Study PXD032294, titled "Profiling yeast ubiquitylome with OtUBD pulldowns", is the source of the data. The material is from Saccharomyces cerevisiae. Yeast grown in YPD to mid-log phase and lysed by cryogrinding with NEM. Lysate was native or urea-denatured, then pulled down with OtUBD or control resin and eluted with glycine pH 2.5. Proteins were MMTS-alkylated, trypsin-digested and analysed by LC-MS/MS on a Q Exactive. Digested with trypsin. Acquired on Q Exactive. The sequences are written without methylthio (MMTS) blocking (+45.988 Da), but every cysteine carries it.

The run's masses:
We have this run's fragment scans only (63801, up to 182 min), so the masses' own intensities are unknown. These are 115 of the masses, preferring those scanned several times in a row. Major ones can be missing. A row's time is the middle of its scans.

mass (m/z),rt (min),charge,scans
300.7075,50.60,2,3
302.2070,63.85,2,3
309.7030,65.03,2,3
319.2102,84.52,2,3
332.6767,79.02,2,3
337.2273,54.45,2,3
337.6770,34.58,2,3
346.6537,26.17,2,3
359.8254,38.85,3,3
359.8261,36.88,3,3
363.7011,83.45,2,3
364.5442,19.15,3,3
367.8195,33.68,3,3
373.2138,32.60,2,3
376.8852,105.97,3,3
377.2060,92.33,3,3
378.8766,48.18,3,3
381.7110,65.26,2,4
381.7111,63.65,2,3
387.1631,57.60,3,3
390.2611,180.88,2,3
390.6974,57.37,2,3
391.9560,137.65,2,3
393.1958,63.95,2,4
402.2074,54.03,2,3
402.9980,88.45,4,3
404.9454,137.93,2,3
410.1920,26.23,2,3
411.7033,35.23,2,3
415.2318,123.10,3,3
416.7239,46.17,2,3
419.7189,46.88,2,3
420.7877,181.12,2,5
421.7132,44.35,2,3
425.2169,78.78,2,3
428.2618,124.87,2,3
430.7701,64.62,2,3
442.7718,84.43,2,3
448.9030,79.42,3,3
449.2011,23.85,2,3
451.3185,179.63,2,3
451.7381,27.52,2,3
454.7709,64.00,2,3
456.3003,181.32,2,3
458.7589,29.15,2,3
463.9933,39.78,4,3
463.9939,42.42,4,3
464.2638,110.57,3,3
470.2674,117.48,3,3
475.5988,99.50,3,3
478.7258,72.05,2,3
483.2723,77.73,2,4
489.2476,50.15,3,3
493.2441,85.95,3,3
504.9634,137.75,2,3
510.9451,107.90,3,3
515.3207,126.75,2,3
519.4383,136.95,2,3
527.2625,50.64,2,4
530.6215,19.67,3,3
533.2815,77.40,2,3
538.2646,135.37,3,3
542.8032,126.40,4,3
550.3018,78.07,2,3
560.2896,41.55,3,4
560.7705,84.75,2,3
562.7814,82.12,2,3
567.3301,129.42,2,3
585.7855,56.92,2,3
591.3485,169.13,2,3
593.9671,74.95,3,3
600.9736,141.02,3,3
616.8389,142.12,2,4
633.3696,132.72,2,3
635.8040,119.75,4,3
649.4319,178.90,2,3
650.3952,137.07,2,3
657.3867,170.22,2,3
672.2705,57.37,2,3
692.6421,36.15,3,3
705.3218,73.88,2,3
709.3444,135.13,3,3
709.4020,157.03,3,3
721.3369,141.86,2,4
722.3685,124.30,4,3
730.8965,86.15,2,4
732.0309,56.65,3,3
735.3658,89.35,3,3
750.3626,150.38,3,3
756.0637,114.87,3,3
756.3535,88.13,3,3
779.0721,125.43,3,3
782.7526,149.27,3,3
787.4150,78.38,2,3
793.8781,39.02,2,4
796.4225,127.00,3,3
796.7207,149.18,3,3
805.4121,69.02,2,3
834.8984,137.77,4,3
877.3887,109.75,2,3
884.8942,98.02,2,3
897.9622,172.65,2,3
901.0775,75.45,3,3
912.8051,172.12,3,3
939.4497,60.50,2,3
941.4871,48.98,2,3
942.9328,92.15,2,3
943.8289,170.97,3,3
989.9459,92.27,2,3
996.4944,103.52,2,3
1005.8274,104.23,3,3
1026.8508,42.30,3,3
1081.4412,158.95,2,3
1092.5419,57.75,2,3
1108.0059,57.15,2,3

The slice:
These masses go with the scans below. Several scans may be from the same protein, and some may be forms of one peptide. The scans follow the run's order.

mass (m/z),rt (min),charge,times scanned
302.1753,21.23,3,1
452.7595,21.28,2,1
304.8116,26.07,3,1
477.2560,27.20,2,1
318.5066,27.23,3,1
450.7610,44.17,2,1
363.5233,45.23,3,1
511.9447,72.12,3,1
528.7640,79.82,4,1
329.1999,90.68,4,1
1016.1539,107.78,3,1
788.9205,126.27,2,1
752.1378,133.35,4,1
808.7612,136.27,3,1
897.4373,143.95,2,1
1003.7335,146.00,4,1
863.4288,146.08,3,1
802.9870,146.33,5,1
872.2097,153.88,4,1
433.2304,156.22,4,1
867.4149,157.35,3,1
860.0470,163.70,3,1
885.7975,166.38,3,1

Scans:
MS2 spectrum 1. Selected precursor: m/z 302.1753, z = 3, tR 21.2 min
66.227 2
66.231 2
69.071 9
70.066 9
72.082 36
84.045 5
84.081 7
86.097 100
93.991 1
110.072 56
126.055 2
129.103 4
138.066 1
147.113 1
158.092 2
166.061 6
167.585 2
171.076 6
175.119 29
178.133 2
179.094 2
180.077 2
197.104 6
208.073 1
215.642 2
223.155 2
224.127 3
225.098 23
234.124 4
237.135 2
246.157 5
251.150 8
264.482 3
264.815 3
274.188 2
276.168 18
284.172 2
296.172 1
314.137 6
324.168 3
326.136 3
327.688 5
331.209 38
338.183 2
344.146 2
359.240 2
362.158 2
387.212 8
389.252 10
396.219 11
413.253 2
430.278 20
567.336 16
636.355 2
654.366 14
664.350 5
Fragment annotation: {"immonium V": 72.082, "immonium L/I": 86.097, "immonium H": 110.072, "y(1)-17": 158.092, "y(1)": 175.119, "int(HS-28)": 197.104, "y(4)(2+)": 215.642, "a(2)": 223.155, "int(HS)": 225.098, "int(HV)": 237.135, "b(2)": 251.150, "y(7)(3+)": 264.482, "y(2)": 274.188, "y(5)(2+)": 284.172, "prec-18(3+)": 296.172, "int(SHV)": 324.168, "y(6)(2+)": 327.688, "y(3)": 331.209, "b(3)": 338.183, "int(HSH-18)": 344.146, "int(HSH)": 362.158, "y(7)-18(2+)": 387.212, "y(7)(2+)": 396.219, "y(4)-17": 413.253, "y(4)": 430.278, "y(5)": 567.336, "y(6)-18": 636.355, "y(6)": 654.366}
Shortlist:
#1 IHSHVGVR (0.99)
Protein: GPI-anchor transamidase (GPI8, P49018)

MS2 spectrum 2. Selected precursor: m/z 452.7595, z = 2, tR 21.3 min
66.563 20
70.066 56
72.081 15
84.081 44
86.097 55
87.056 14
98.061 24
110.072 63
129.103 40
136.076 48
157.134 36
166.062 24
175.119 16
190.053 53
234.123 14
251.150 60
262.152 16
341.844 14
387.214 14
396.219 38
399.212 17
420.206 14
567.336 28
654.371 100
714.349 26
Same neutral mass as scan 1, at another charge and at about the same time. Recurring here: scan 1's b(2), y(1), y(5), y(6) and y(7)(2+).
Fragment annotation: {"immonium V": 72.081, "immonium L/I": 86.097, "immonium H": 110.072, "y(1)": 175.119, "b(2)": 251.150, "y(7)-18(2+)": 387.214, "y(7)(2+)": 396.219, "y(5)": 567.336, "y(6)": 654.371}
Shortlist:
#1 IHSHVGVR (0.99)
Protein: GPI-anchor transamidase (GPI8, P49018)

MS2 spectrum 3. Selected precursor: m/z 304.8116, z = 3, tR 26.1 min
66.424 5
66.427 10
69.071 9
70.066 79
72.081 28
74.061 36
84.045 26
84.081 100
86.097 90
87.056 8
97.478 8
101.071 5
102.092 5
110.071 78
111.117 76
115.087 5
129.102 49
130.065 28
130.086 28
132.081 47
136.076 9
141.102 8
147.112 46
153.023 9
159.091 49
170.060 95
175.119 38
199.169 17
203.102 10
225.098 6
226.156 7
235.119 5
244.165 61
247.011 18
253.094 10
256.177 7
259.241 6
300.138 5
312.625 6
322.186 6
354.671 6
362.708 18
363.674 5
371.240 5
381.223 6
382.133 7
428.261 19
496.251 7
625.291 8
Fragment annotation: {"immonium P": 70.066, "y(1)(2+)": 74.061, "immonium E-18": 84.045, "immonium K-17": 84.081, "immonium H": 110.071, "y(1)-18": 129.102, "y(1)-17": 130.086, "y(1)": 147.112, "immonium W": 159.091, "y(2)-18": 226.156, "y(2)": 244.165, "y(6)-18(2+)": 354.671, "y(6)(2+)": 363.674, "y(3)": 381.223, "int(EDH)": 382.133, "y(4)": 496.251, "y(5)": 625.291}
Shortlist:
#1 WTEDHPK (0.99)
Protein: GPI-anchor transamidase (GPI8, P49018)

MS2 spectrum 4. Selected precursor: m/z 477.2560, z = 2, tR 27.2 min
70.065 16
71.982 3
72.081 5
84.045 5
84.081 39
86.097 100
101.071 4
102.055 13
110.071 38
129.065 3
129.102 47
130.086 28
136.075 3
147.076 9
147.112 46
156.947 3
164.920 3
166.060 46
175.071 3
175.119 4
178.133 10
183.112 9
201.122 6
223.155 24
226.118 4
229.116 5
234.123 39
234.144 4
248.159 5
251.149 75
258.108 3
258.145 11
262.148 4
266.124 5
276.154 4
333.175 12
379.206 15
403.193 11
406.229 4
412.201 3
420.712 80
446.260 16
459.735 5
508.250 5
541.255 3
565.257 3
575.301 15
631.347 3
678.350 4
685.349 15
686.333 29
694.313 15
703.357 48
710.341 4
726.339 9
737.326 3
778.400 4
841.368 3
Fragment annotation: {"immonium E-18": 84.045, "immonium K-17": 84.081, "immonium L/I": 86.097, "immonium Q": 101.071, "immonium E": 102.055, "immonium H": 110.071, "y(1)-18": 129.102, "y(1)-17": 130.086, "y(1)": 147.112, "a(2)": 223.155, "b(2)": 251.149, "int(QE)": 258.108, "y(2)-18": 258.145, "int(HQ)": 266.124, "y(2)": 276.154, "y(3)": 333.175, "b(3)": 379.206, "y(7)-17(2+)": 412.201, "y(7)(2+)": 420.712, "y(4)": 446.260, "b(4)": 508.250, "y(5)": 575.301, "b(6)": 678.350, "y(6)-18": 685.349, "y(6)-17": 686.333, "y(6)": 703.357}
Shortlist:
#1 LHQELGEK (0.99)
Protein: Increased sodium tolerance protein 2 (IST2, P38250)

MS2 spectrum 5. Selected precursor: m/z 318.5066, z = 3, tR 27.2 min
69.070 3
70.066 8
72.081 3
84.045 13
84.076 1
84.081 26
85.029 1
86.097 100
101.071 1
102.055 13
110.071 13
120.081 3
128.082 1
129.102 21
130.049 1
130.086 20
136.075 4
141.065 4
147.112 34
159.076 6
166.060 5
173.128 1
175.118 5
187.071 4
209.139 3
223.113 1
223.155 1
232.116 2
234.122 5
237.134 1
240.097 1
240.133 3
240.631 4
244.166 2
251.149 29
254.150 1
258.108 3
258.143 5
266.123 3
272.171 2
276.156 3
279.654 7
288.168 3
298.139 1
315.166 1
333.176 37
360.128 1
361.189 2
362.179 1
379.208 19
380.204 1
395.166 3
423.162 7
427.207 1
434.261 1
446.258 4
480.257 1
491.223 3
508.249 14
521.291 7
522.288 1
Same neutral mass as scan 4, in a different charge state and at about the same time. The peaks in common include that scan's b(2), b(3), b(4), y(1), y(2), y(3) and y(4).
Fragment annotation: {"immonium E-18": 84.045, "immonium K-17": 84.081, "immonium L/I": 86.097, "immonium Q": 101.071, "immonium E": 102.055, "immonium H": 110.071, "y(1)-18": 129.102, "y(1)-17": 130.086, "y(1)": 147.112, "int(GE-28)": 159.076, "int(GE)": 187.071, "a(2)": 223.155, "int(QE-18)": 240.097, "b(2)": 251.149, "int(QE)": 258.108, "y(2)-18": 258.143, "int(HQ)": 266.123, "y(2)": 276.156, "y(3)-18": 315.166, "y(3)": 333.176, "b(3)-17": 362.179, "b(3)": 379.208, "int(HQE)": 395.166, "y(4)": 446.258, "a(4)": 480.257, "b(4)-17": 491.223, "b(4)": 508.249}
Shortlist:
#1 LHQELGEK (0.99)
Protein: Increased sodium tolerance protein 2 (IST2, P38250)

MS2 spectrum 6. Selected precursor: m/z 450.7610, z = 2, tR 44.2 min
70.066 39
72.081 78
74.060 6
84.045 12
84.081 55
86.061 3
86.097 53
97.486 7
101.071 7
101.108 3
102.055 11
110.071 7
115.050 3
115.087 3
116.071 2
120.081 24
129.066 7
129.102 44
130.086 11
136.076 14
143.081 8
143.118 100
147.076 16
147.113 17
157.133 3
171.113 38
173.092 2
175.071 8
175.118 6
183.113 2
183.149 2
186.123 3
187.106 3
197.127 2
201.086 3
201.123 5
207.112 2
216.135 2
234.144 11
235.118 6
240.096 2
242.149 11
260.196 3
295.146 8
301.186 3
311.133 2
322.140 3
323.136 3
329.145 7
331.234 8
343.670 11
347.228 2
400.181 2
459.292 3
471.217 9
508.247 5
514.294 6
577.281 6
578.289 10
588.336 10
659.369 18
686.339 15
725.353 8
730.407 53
Fragment annotation: {"immonium V": 72.081, "immonium E-18": 84.045, "immonium K-17": 84.081, "immonium L/I": 86.097, "immonium Q": 101.071, "immonium K": 101.108, "immonium E": 102.055, "int(AA-28)": 115.087, "y(1)-18": 129.102, "y(1)-17": 130.086, "int(AA)": 143.081, "a(2)": 143.118, "y(1)": 147.113, "b(2)": 171.113, "int(AE-28)": 173.092, "int(AE)": 201.086, "b(3)": 242.149, "y(2)": 260.196, "int(AEQ-18)": 311.133, "int(AEQ)": 329.145, "y(3)": 331.234, "int(AAEQ)": 400.181, "y(4)": 459.292, "y(5)": 588.336, "y(6)": 659.369, "y(7)": 730.407}
Shortlist:
#1 AVAAEQALK (0.99)
Protein: Multifunctional tryptophan biosynthesis protein (TRP3, P00937)

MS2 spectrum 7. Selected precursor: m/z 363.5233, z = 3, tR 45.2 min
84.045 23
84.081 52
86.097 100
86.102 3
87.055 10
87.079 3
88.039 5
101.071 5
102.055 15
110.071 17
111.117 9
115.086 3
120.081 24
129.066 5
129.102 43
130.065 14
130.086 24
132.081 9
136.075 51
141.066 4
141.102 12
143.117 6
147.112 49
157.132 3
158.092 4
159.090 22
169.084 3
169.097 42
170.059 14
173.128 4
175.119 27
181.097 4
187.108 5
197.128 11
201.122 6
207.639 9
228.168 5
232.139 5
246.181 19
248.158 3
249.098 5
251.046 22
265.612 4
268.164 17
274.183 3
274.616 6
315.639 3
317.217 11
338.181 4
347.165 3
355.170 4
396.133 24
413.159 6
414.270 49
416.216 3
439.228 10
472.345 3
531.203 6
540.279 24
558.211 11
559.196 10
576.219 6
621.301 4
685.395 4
Fragment annotation: {"immonium Q-17": 84.045, "immonium K-17": 84.081, "a(1)": 101.071, "immonium H": 110.071, "y(1)-18": 129.102, "y(1)-17": 130.086, "immonium Y": 136.075, "y(1)": 147.112, "y(4)(2+)": 207.639, "y(2)-18": 228.168, "y(2)": 246.181, "b(2)-17": 249.098, "int(VPA)": 268.164, "y(3)": 317.217, "b(3)-17": 396.133, "b(3)": 413.159, "y(4)": 414.270, "b(4)-18": 558.211, "b(4)-17": 559.196, "b(4)": 576.219}
Shortlist:
#1 QHM[Oxidation]YVPAVK (0.99)
Protein: Cell membrane protein YLR413W (YLR413W, Q06689)

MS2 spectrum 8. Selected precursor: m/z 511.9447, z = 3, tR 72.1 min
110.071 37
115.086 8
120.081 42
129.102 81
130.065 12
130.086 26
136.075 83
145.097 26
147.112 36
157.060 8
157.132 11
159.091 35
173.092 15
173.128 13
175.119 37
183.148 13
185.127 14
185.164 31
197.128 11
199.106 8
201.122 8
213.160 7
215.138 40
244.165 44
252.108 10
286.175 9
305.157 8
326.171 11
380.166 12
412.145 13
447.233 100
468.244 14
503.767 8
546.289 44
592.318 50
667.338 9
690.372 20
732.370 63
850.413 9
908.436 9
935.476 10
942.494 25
Fragment annotation: {"immonium H": 110.071, "y(1)-18": 129.102, "y(1)-17": 130.086, "y(1)": 147.112, "immonium W": 159.091, "a(2)": 185.164, "b(2)": 213.160, "y(2)": 244.165, "int(NH)": 252.108, "int(NHQ)": 380.166, "b(4)-17": 447.233, "y(5)": 546.289, "b(5)": 592.318, "y(6)": 732.370, "y(8)": 942.494}
Shortlist:
#1 LVNHQPLWSTNPK (0.99)
Protein: Spindle pole body component SPC97 (SPC97, P38863)

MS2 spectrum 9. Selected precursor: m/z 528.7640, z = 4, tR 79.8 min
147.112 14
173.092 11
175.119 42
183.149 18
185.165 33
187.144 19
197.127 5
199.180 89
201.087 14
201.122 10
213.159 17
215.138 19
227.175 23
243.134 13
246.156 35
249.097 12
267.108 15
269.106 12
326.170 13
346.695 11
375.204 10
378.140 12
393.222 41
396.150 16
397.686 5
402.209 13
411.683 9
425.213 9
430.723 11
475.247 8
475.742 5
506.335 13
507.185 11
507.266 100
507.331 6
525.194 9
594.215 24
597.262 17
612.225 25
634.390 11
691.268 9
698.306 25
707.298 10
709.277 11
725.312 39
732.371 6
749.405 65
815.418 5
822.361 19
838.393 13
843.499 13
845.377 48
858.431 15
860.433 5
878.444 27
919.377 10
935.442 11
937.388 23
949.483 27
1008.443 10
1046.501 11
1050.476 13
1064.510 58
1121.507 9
Fragment annotation: {"int(AE-28)": 173.092, "y(1)": 175.119, "a(2)": 199.180, "int(AE)": 201.087, "int(IE-28)": 215.138, "b(2)": 227.175, "int(IE)": 243.134, "y(2)": 246.156, "int(EH-18)": 249.097, "int(EH)": 267.108, "int(PID)": 326.170, "y(5)(2+)": 375.204, "int(EEH-18)": 378.140, "y(3)": 393.222, "int(EEH)": 396.150, "y(6)-18(2+)": 430.723, "y(7)(2+)": 475.247, "y(4)": 507.266, "int(EEHE)": 525.194, "y(5)-17": 732.371, "y(5)": 749.405, "b(7)": 838.393, "y(6)-18": 860.433, "y(6)": 878.444, "b(8)": 935.442, "y(7)": 949.483, "y(8)-18": 1046.501, "y(8)": 1064.510}
Shortlist:
#1 IIEEHESPIDAEK[GG]NFAR (0.90)
Protein: Cell membrane protein YLR413W (YLR413W, Q06689)

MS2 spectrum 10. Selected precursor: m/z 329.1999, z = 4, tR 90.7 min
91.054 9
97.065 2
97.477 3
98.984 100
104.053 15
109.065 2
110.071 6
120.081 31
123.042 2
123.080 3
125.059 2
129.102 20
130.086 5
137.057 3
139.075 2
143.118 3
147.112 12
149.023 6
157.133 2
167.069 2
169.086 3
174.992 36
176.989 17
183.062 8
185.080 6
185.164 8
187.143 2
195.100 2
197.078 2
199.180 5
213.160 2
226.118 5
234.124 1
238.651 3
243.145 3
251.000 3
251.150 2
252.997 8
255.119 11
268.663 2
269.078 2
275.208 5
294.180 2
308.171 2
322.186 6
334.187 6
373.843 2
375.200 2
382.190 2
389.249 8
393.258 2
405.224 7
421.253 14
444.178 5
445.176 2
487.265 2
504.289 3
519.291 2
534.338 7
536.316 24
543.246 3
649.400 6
Fragment annotation: {"immonium M": 104.053, "immonium H": 110.071, "immonium F": 120.081, "y(1)-18": 129.102, "y(1)-17": 130.086, "y(1)": 147.112, "y(4)(2+)": 268.663, "y(2)": 275.208, "int(HAV)": 308.171, "int(IHA)": 322.186, "int(IFN)": 375.200, "b(3)": 382.190, "y(3)": 389.249, "int(IHAV)": 421.253, "y(4)-17": 519.291, "y(4)": 536.316, "y(5)": 649.400}
Shortlist:
#1 MIHAVLIFNKK (0.99)
Protein: AP-3 complex subunit sigma (APS3, P47064)

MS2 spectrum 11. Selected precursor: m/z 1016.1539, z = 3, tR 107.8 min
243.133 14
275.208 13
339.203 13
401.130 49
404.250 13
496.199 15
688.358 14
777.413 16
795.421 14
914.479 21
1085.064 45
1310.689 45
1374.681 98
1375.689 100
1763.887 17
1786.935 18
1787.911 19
Fragment annotation: none made
Shortlist: no confident match

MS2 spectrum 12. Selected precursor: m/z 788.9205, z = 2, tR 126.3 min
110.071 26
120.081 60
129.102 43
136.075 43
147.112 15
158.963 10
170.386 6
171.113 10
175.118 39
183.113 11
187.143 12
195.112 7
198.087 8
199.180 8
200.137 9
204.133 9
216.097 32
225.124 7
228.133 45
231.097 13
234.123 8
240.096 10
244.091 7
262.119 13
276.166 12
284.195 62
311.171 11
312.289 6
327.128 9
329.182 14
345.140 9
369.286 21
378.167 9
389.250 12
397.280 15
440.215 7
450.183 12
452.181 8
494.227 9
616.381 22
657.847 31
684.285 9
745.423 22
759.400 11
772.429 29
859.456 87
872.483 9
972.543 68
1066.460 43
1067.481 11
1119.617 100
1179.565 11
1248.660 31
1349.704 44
Fragment annotation: {"immonium F": 120.081, "y(1)": 175.118, "int(NT-18)": 198.087, "a(2)": 200.137, "int(NT)": 216.097, "b(2)": 228.133, "int(TE)": 231.097, "int(NE)": 244.091, "y(2)": 276.166, "b(3)-18": 311.171, "int(NTE-18)": 327.128, "b(3)": 329.182, "int(NTE)": 345.140, "int(TEF)": 378.167, "y(3)": 389.250, "b(4)-18": 440.215, "y(5)": 616.381, "y(6)": 745.423, "y(7)": 859.456, "y(8)": 972.543, "y(9)": 1119.617, "y(10)": 1248.660, "y(11)": 1349.704}
Shortlist:
#1 INTEFLNENLITR (0.99)
Protein: Importin beta-like protein KAP120 (KAP120, Q02932)

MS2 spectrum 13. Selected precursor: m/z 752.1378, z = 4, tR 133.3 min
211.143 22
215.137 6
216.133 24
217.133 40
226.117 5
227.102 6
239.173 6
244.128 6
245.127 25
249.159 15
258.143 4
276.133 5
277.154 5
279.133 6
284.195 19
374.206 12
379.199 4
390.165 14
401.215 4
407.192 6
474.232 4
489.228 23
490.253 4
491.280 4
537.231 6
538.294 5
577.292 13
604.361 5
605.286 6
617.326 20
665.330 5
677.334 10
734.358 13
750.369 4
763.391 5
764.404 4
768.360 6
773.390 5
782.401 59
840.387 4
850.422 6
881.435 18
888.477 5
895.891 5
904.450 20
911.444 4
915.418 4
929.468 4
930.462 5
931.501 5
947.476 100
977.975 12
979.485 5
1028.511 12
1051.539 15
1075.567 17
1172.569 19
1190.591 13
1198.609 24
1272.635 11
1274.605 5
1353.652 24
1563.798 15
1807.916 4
Fragment annotation: {"int(PI)": 211.143, "int(SK)": 216.133, "int(FP-28)": 217.133, "int(PE)": 227.102, "int(DK)": 244.128, "int(FP)": 245.127, "int(LY-28)": 249.159, "y(2)-17": 258.143, "int(LY)": 277.154, "b(3)": 284.195, "int(PIY)": 374.206, "int(YSK)": 379.199, "int(PEY)": 390.165, "int(YDK)": 407.192, "y(4)": 490.253, "int(PEYF)": 537.231, "y(10)(2+)": 538.294, "y(5)": 577.292, "int(PIYDK)": 617.326, "y(12)(2+)": 677.334, "y(7)": 763.391, "y(14)-18(2+)": 773.390, "y(14)(2+)": 782.401, "y(8)": 850.422, "b(8)": 888.477, "y(16)(2+)": 904.450, "y(9)-18": 929.468, "y(9)": 947.476, "b(9)": 1051.539, "y(10)": 1075.567, "y(20)(2+)": 1172.569, "y(11)": 1190.591, "b(10)": 1198.609, "y(12)": 1353.652, "y(14)": 1563.798, "y(16)": 1807.916}
Shortlist:
#1 AVLYSKPEYFPFPIYDKPSSVSNTQK (0.99)
Protein: Increased sodium tolerance protein 2 (IST2, P38250)

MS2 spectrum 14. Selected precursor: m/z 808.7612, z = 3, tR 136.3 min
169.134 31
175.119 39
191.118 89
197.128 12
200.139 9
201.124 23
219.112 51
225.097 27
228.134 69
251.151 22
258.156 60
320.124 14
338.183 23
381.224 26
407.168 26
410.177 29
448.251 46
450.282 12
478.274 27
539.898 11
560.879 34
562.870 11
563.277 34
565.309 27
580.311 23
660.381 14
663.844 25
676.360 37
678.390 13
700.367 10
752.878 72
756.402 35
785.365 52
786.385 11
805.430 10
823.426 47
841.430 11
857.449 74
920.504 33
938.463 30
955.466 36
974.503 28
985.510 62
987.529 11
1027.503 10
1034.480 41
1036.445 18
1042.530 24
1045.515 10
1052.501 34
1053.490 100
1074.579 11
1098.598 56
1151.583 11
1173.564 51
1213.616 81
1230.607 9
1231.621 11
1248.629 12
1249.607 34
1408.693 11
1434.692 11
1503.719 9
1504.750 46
Fragment annotation: {"y(1)": 175.119, "a(2)": 200.139, "b(2)": 228.134, "int(IHS)": 338.183, "int(PGHD)": 407.168, "a(4)": 450.282, "b(4)": 478.274, "b(5)": 565.309, "b(6)-18": 660.381, "b(12)(2+)": 663.844, "b(6)": 678.390, "y(13)(2+)": 752.878, "y(6)": 756.402, "y(7)": 857.449, "y(8)": 985.510, "y(18)(2+)": 1042.530, "b(10)": 1074.579, "y(9)": 1098.598, "y(10)": 1213.616, "y(13)": 1504.750}
Shortlist:
#1 LNIHSIIEPGHDLQTSYAFIR (0.99)
Protein: Increased sodium tolerance protein 2 (IST2, P38250)

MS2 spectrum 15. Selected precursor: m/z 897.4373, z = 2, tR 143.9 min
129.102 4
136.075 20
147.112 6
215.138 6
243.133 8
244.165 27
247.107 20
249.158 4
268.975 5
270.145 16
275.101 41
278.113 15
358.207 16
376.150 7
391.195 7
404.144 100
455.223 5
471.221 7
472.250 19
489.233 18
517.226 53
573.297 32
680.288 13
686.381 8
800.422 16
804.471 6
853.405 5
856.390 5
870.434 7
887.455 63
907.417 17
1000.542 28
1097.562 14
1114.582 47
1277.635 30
Fragment annotation: {"y(1)-18": 129.102, "immonium Y": 136.075, "y(1)": 147.112, "int(LT)": 215.138, "int(EL)": 243.133, "y(2)": 244.165, "a(2)": 247.107, "b(2)": 275.101, "int(YN)": 278.113, "y(3)": 358.207, "a(3)": 376.150, "int(LYN)": 391.195, "b(3)": 404.144, "y(4)-17": 455.223, "y(4)": 472.250, "a(4)": 489.233, "b(4)": 517.226, "y(5)": 573.297, "b(5)": 680.288, "y(6)": 686.381, "y(7)": 800.422, "y(8)-17": 870.434, "y(8)": 887.455, "b(7)": 907.417, "y(9)": 1000.542, "y(10)-17": 1097.562, "y(10)": 1114.582, "y(11)": 1277.635}
Shortlist:
#1 [Gln->pyro-Glu]-QYELYNLSNLTNNPK (0.99)
Protein: Increased sodium tolerance protein 2 (IST2, P38250)

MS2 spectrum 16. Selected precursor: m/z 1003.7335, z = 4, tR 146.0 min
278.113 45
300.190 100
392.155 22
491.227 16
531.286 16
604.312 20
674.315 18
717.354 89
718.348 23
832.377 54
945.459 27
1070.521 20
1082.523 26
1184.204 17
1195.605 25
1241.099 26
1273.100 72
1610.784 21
Fragment annotation: {"int(YN)": 278.113, "b(3)": 300.190, "int(YNN)": 392.155, "int(VYNN)": 491.227, "y(4)": 531.286, "b(6)-17": 674.315, "y(6)": 717.354, "y(7)": 832.377, "y(8)": 945.459, "y(9)": 1082.523, "y(10)": 1195.605, "y(14)": 1610.784}
Shortlist:
#1 SIVYNNIEGSDFKPYM[Oxidation]DALNIGKDDLHLDGELQDR as its M+1 isotope (0.40)
#2 SIVYNNIEGSDFKPYM[Oxidation]DALN[Deamidated]IGKDDLHLDGELQDR (0.15)
#3 none of these (0.45)
Protein: Cell membrane protein YLR413W (YLR413W, Q06689), if the peptide is right

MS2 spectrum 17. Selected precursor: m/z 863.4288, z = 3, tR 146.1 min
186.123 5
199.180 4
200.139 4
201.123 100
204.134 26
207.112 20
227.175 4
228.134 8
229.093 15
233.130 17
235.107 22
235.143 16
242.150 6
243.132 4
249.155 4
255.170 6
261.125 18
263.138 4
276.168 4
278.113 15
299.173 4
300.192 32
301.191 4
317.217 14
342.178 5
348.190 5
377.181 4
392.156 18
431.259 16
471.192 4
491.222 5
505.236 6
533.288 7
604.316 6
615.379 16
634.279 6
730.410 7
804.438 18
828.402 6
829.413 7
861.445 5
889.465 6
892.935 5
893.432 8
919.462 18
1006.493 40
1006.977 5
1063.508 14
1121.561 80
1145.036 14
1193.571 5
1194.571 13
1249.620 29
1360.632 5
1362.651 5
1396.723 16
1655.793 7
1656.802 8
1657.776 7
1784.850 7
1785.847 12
Fragment annotation: {"y(2)-18": 186.123, "int(NI-28)": 200.139, "b(2)": 201.123, "y(2)": 204.134, "int(NI)": 228.134, "int(NN)": 229.093, "int(PY-28)": 233.130, "int(VY-28)": 235.143, "int(IE)": 243.132, "int(PY)": 261.125, "int(VY)": 263.138, "int(FK)": 276.168, "int(YN)": 278.113, "b(3)": 300.192, "y(3)": 317.217, "int(NNI)": 342.178, "int(VYN)": 377.181, "int(YNN)": 392.156, "y(4)": 431.259, "int(VYNN)": 491.222, "int(YNNI)": 505.236, "y(6)": 615.379, "y(7)": 730.410, "y(15)(2+)": 828.402, "y(8)": 861.445, "y(16)(2+)": 892.935, "y(16)(2+) 13C": 893.432, "y(18)(2+)": 1006.493, "y(19)(2+)": 1063.508, "y(10)": 1121.561, "y(20)(2+)": 1145.036, "y(21)(2+)": 1194.571, "y(12)": 1396.723, "y(15)": 1655.793, "y(15) 13C": 1656.802, "y(16)": 1784.850, "y(16) 13C": 1785.847}
Shortlist:
#1 SIVYNNIEGSDFKPYMDALNIGK (0.99)
Protein: Cell membrane protein YLR413W (YLR413W, Q06689)

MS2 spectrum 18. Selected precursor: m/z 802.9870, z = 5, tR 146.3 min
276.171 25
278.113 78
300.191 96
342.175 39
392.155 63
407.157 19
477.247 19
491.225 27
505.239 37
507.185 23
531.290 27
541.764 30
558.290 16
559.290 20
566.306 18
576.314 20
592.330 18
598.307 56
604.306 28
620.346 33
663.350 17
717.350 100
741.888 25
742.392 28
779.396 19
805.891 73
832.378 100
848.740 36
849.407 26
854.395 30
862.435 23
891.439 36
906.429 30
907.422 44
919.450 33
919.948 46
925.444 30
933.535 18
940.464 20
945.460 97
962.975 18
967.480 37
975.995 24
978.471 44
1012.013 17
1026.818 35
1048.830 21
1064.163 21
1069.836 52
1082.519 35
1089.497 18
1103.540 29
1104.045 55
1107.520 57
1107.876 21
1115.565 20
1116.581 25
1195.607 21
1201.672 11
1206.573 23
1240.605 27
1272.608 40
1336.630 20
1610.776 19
Fragment annotation: {"int(FK)": 276.171, "int(YN)": 278.113, "b(3)": 300.191, "int(NNI)": 342.175, "int(YNN)": 392.155, "int(GSDF)": 407.157, "int(VYNN)": 491.225, "int(YNNI)": 505.239, "y(4)": 531.290, "y(9)(2+)": 541.764, "b(5)-18": 559.290, "y(10)(2+)": 598.307, "y(6)": 717.350, "y(14)(2+)": 805.891, "y(7)": 832.378, "y(22)(3+)": 848.740, "y(15)(2+)": 862.435, "y(23)(3+)": 891.439, "y(16)(2+)": 919.450, "y(16)(2+) 13C": 919.948, "y(24)(3+)": 940.464, "y(8)": 945.460, "y(17)-17(2+)": 967.480, "y(17)(2+)": 975.995, "y(27)(3+)": 1026.818, "y(28)(3+)": 1069.836, "y(9)": 1082.519, "y(29)(3+)": 1107.520, "y(10)": 1195.607, "y(22)-64(2+)": 1240.605, "y(22)(2+)": 1272.608, "y(14)": 1610.776}
Shortlist:
#1 SIVYNNIEGSDFKPYM[Oxidation]DALNIGKDDLHLDGELQDR (0.99)
Protein: Cell membrane protein YLR413W (YLR413W, Q06689)

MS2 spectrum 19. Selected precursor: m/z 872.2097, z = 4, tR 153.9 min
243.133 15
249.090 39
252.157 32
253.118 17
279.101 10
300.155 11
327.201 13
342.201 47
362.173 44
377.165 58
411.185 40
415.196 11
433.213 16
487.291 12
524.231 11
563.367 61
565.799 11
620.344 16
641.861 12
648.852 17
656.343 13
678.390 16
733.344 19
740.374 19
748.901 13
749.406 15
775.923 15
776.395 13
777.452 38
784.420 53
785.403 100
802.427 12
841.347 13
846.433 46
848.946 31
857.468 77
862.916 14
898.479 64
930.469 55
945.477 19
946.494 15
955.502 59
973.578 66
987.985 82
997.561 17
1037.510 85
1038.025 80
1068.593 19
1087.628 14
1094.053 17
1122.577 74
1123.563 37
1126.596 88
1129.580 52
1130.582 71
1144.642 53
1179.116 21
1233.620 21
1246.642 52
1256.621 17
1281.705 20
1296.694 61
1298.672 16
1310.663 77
Fragment annotation: none made
Shortlist: unknown

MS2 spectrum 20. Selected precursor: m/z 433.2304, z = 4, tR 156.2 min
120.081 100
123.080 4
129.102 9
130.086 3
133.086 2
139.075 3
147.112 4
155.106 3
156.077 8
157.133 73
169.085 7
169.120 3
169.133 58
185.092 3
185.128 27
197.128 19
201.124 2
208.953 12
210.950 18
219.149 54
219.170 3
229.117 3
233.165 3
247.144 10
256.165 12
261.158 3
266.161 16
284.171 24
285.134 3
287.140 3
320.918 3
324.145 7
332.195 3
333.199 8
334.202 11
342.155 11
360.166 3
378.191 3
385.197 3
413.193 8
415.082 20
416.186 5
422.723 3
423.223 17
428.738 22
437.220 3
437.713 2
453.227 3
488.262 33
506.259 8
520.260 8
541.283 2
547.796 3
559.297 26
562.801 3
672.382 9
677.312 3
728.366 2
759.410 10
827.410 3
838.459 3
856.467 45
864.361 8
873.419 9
Fragment annotation: none made
Shortlist: not identified

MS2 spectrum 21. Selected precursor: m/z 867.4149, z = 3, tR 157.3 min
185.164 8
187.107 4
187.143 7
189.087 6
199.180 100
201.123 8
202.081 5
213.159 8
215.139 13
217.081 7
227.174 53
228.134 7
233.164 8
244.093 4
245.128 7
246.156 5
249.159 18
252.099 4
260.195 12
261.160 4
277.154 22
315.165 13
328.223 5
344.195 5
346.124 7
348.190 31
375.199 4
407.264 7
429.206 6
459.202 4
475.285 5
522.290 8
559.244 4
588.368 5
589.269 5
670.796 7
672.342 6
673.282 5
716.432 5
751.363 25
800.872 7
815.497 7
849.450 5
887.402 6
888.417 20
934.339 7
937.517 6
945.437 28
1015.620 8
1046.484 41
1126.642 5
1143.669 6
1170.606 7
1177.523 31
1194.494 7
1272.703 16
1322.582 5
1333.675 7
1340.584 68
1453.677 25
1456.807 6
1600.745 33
Fragment annotation: {"int(LT-28)": 187.143, "int(TD-28)": 189.087, "a(2)": 199.180, "int(NS)": 202.081, "int(LT)": 215.139, "int(TD)": 217.081, "b(2)": 227.174, "int(NI)": 228.134, "int(IF-28)": 233.164, "int(EN)": 244.093, "int(IY-28)": 249.159, "y(2)": 260.195, "int(IF)": 261.160, "int(IY)": 277.154, "int(SNI)": 315.165, "b(3)": 328.223, "int(TDE)": 346.124, "int(NIF)": 375.199, "y(3)": 407.264, "int(NSNI)": 429.206, "y(4)": 522.290, "y(11)(2+)": 589.269, "y(12)(2+)": 670.796, "y(7)": 751.363, "y(14)(2+)": 800.872, "b(8)": 887.402, "y(8)": 888.417, "y(9)": 945.437, "y(10)": 1046.484, "y(11)": 1177.523, "y(12)-18": 1322.582, "y(12)": 1340.584, "y(13)": 1453.677, "y(14)": 1600.745}
Shortlist:
#1 LLTDENSNIFIYMTGHGGDDFLK (0.99)
Protein: GPI-anchor transamidase (GPI8, P49018)

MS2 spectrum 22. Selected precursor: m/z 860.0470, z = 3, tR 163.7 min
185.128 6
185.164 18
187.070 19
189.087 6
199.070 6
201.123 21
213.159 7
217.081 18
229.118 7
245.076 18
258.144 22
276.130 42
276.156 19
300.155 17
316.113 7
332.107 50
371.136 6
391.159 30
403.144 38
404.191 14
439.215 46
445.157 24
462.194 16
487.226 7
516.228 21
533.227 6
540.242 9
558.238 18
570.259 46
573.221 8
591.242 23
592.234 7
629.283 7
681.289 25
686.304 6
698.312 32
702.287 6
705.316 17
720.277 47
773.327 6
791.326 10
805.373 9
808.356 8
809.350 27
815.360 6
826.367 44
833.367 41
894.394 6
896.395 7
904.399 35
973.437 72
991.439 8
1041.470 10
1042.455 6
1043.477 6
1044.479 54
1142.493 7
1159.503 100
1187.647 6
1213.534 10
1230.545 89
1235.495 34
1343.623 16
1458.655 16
Fragment annotation: {"int(IA)": 185.128, "int(DA)": 187.070, "int(SE-28)": 189.087, "int(SE-18)": 199.070, "int(DI-28)": 201.123, "int(SE)": 217.081, "int(DI)": 229.118, "int(ED)": 245.076, "y(2)-18": 258.144, "b(2)": 276.130, "y(2)": 276.156, "int(DIA)": 300.155, "int(DAE)": 316.113, "int(SED)": 332.107, "b(3)": 391.159, "int(ASED)": 403.144, "int(FQQ)": 404.191, "y(3)": 439.215, "int(DAEE)": 445.157, "b(4)": 462.194, "y(7)(2+)": 487.226, "y(4)": 570.259, "b(5)-18": 573.221, "b(5)": 591.242, "y(5)-17": 681.289, "y(5)": 698.312, "b(6)": 720.277, "a(7)": 805.373, "y(6)-18": 808.356, "y(6)-17": 809.350, "b(7)-18": 815.360, "y(6)": 826.367, "b(7)": 833.367, "b(8)": 904.399, "y(7)": 973.437, "b(9)": 991.439, "y(8)": 1044.479, "y(9)-17": 1142.493, "y(9)": 1159.503, "y(10)-17": 1213.534, "y(10)": 1230.545, "b(11)": 1235.495, "y(11)": 1343.623, "y(12)": 1458.655}
Shortlist:
#1 FQDAEEIASEDIADAFQQMYEK (0.99)
Protein: GPI-anchor transamidase (GPI8, P49018)

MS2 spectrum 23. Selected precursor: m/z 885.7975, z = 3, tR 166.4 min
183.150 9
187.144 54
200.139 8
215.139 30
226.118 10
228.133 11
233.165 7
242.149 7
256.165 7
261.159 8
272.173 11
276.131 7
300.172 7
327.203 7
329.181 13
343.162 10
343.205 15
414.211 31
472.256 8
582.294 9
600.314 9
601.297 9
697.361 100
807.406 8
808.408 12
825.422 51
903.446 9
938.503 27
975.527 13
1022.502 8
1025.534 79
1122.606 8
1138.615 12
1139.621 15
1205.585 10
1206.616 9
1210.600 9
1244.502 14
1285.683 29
Fragment annotation: {"a(2)": 187.144, "int(IN-28)": 200.139, "b(2)": 215.139, "int(QP)": 226.118, "int(IN)": 228.133, "int(FL-28)": 233.165, "int(LQ)": 242.149, "int(FL)": 261.159, "y(2)": 272.173, "b(3)": 329.181, "y(3)": 343.205, "y(4)": 472.256, "y(5)-18": 582.294, "y(5)": 600.314, "y(6)": 697.361, "y(7)-18": 807.406, "y(7)-17": 808.408, "y(7)": 825.422, "y(8)": 938.503, "y(9)": 1025.534, "y(10)": 1138.615, "y(10) 13C": 1139.621, "b(11)-17": 1206.616, "y(11)": 1285.683}
Shortlist:
#1 TINPSLLENLQM[Oxidation]FLSIQPQEARP (0.99)
Protein: Importin beta-like protein KAP120 (KAP120, Q02932)

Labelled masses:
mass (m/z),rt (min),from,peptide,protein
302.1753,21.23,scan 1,IHSHVGVR,GPI8
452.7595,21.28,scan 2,IHSHVGVR,GPI8
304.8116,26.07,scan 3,WTEDHPK,GPI8
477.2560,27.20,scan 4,LHQELGEK,IST2
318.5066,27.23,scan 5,LHQELGEK,IST2
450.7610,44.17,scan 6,AVAAEQALK,TRP3
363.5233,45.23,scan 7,QHM[Oxidation]YVPAVK,YLR413W
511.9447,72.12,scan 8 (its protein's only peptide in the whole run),LVNHQPLWSTNPK,SPC97 (rests on one peptide)
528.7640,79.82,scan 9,IIEEHESPIDAEK[GG]NFAR,YLR413W
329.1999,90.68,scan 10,MIHAVLIFNKK,APS3
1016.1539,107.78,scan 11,unlabelled,-
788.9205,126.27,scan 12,INTEFLNENLITR,KAP120
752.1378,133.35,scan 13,AVLYSKPEYFPFPIYDKPSSVSNTQK,IST2
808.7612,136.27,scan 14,LNIHSIIEPGHDLQTSYAFIR,IST2
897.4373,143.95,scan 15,[Gln->pyro-Glu]-QYELYNLSNLTNNPK,IST2
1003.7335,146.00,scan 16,SIVYNNIEGSDFKPYM[Oxidation]DALNIGKDDLHLDGELQDR as its M+1 isotope (only a guess),"YLR413W, if the peptide is right"
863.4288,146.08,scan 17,SIVYNNIEGSDFKPYMDALNIGK,YLR413W
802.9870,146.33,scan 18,SIVYNNIEGSDFKPYM[Oxidation]DALNIGKDDLHLDGELQDR,YLR413W
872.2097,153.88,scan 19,unlabelled,-
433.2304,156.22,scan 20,unlabelled,-
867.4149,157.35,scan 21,LLTDENSNIFIYMTGHGGDDFLK,GPI8
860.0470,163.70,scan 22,FQDAEEIASEDIADAFQQMYEK,GPI8
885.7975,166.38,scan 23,TINPSLLENLQM[Oxidation]FLSIQPQEARP,KAP120

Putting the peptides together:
- Scans 1, 2, 3, 21 and 22: 4 peptides of GPI-anchor transamidase (GPI8, P49018). These scans cover residues 132-138, 142-186 and 273-280 of its 411 residues.
- Scans 4, 5, 13, 14 and 15: 4 peptides of Increased sodium tolerance protein 2 (IST2, P38250). These scans cover residues 34-54, 105-119, 480-505 and 643-650 of its 946 residues.
- Scans 7, 9, 17 and 18: 4 peptides of Cell membrane protein YLR413W (YLR413W, Q06689). These scans cover residues 487-530 and 659-675 of its 675 residues. Scan 16 may belong here too.
- Scans 12 and 23: 2 peptides of Importin beta-like protein KAP120 (KAP120, Q02932). These scans cover residues 367-379 and 1010-1032 of its 1032 residues.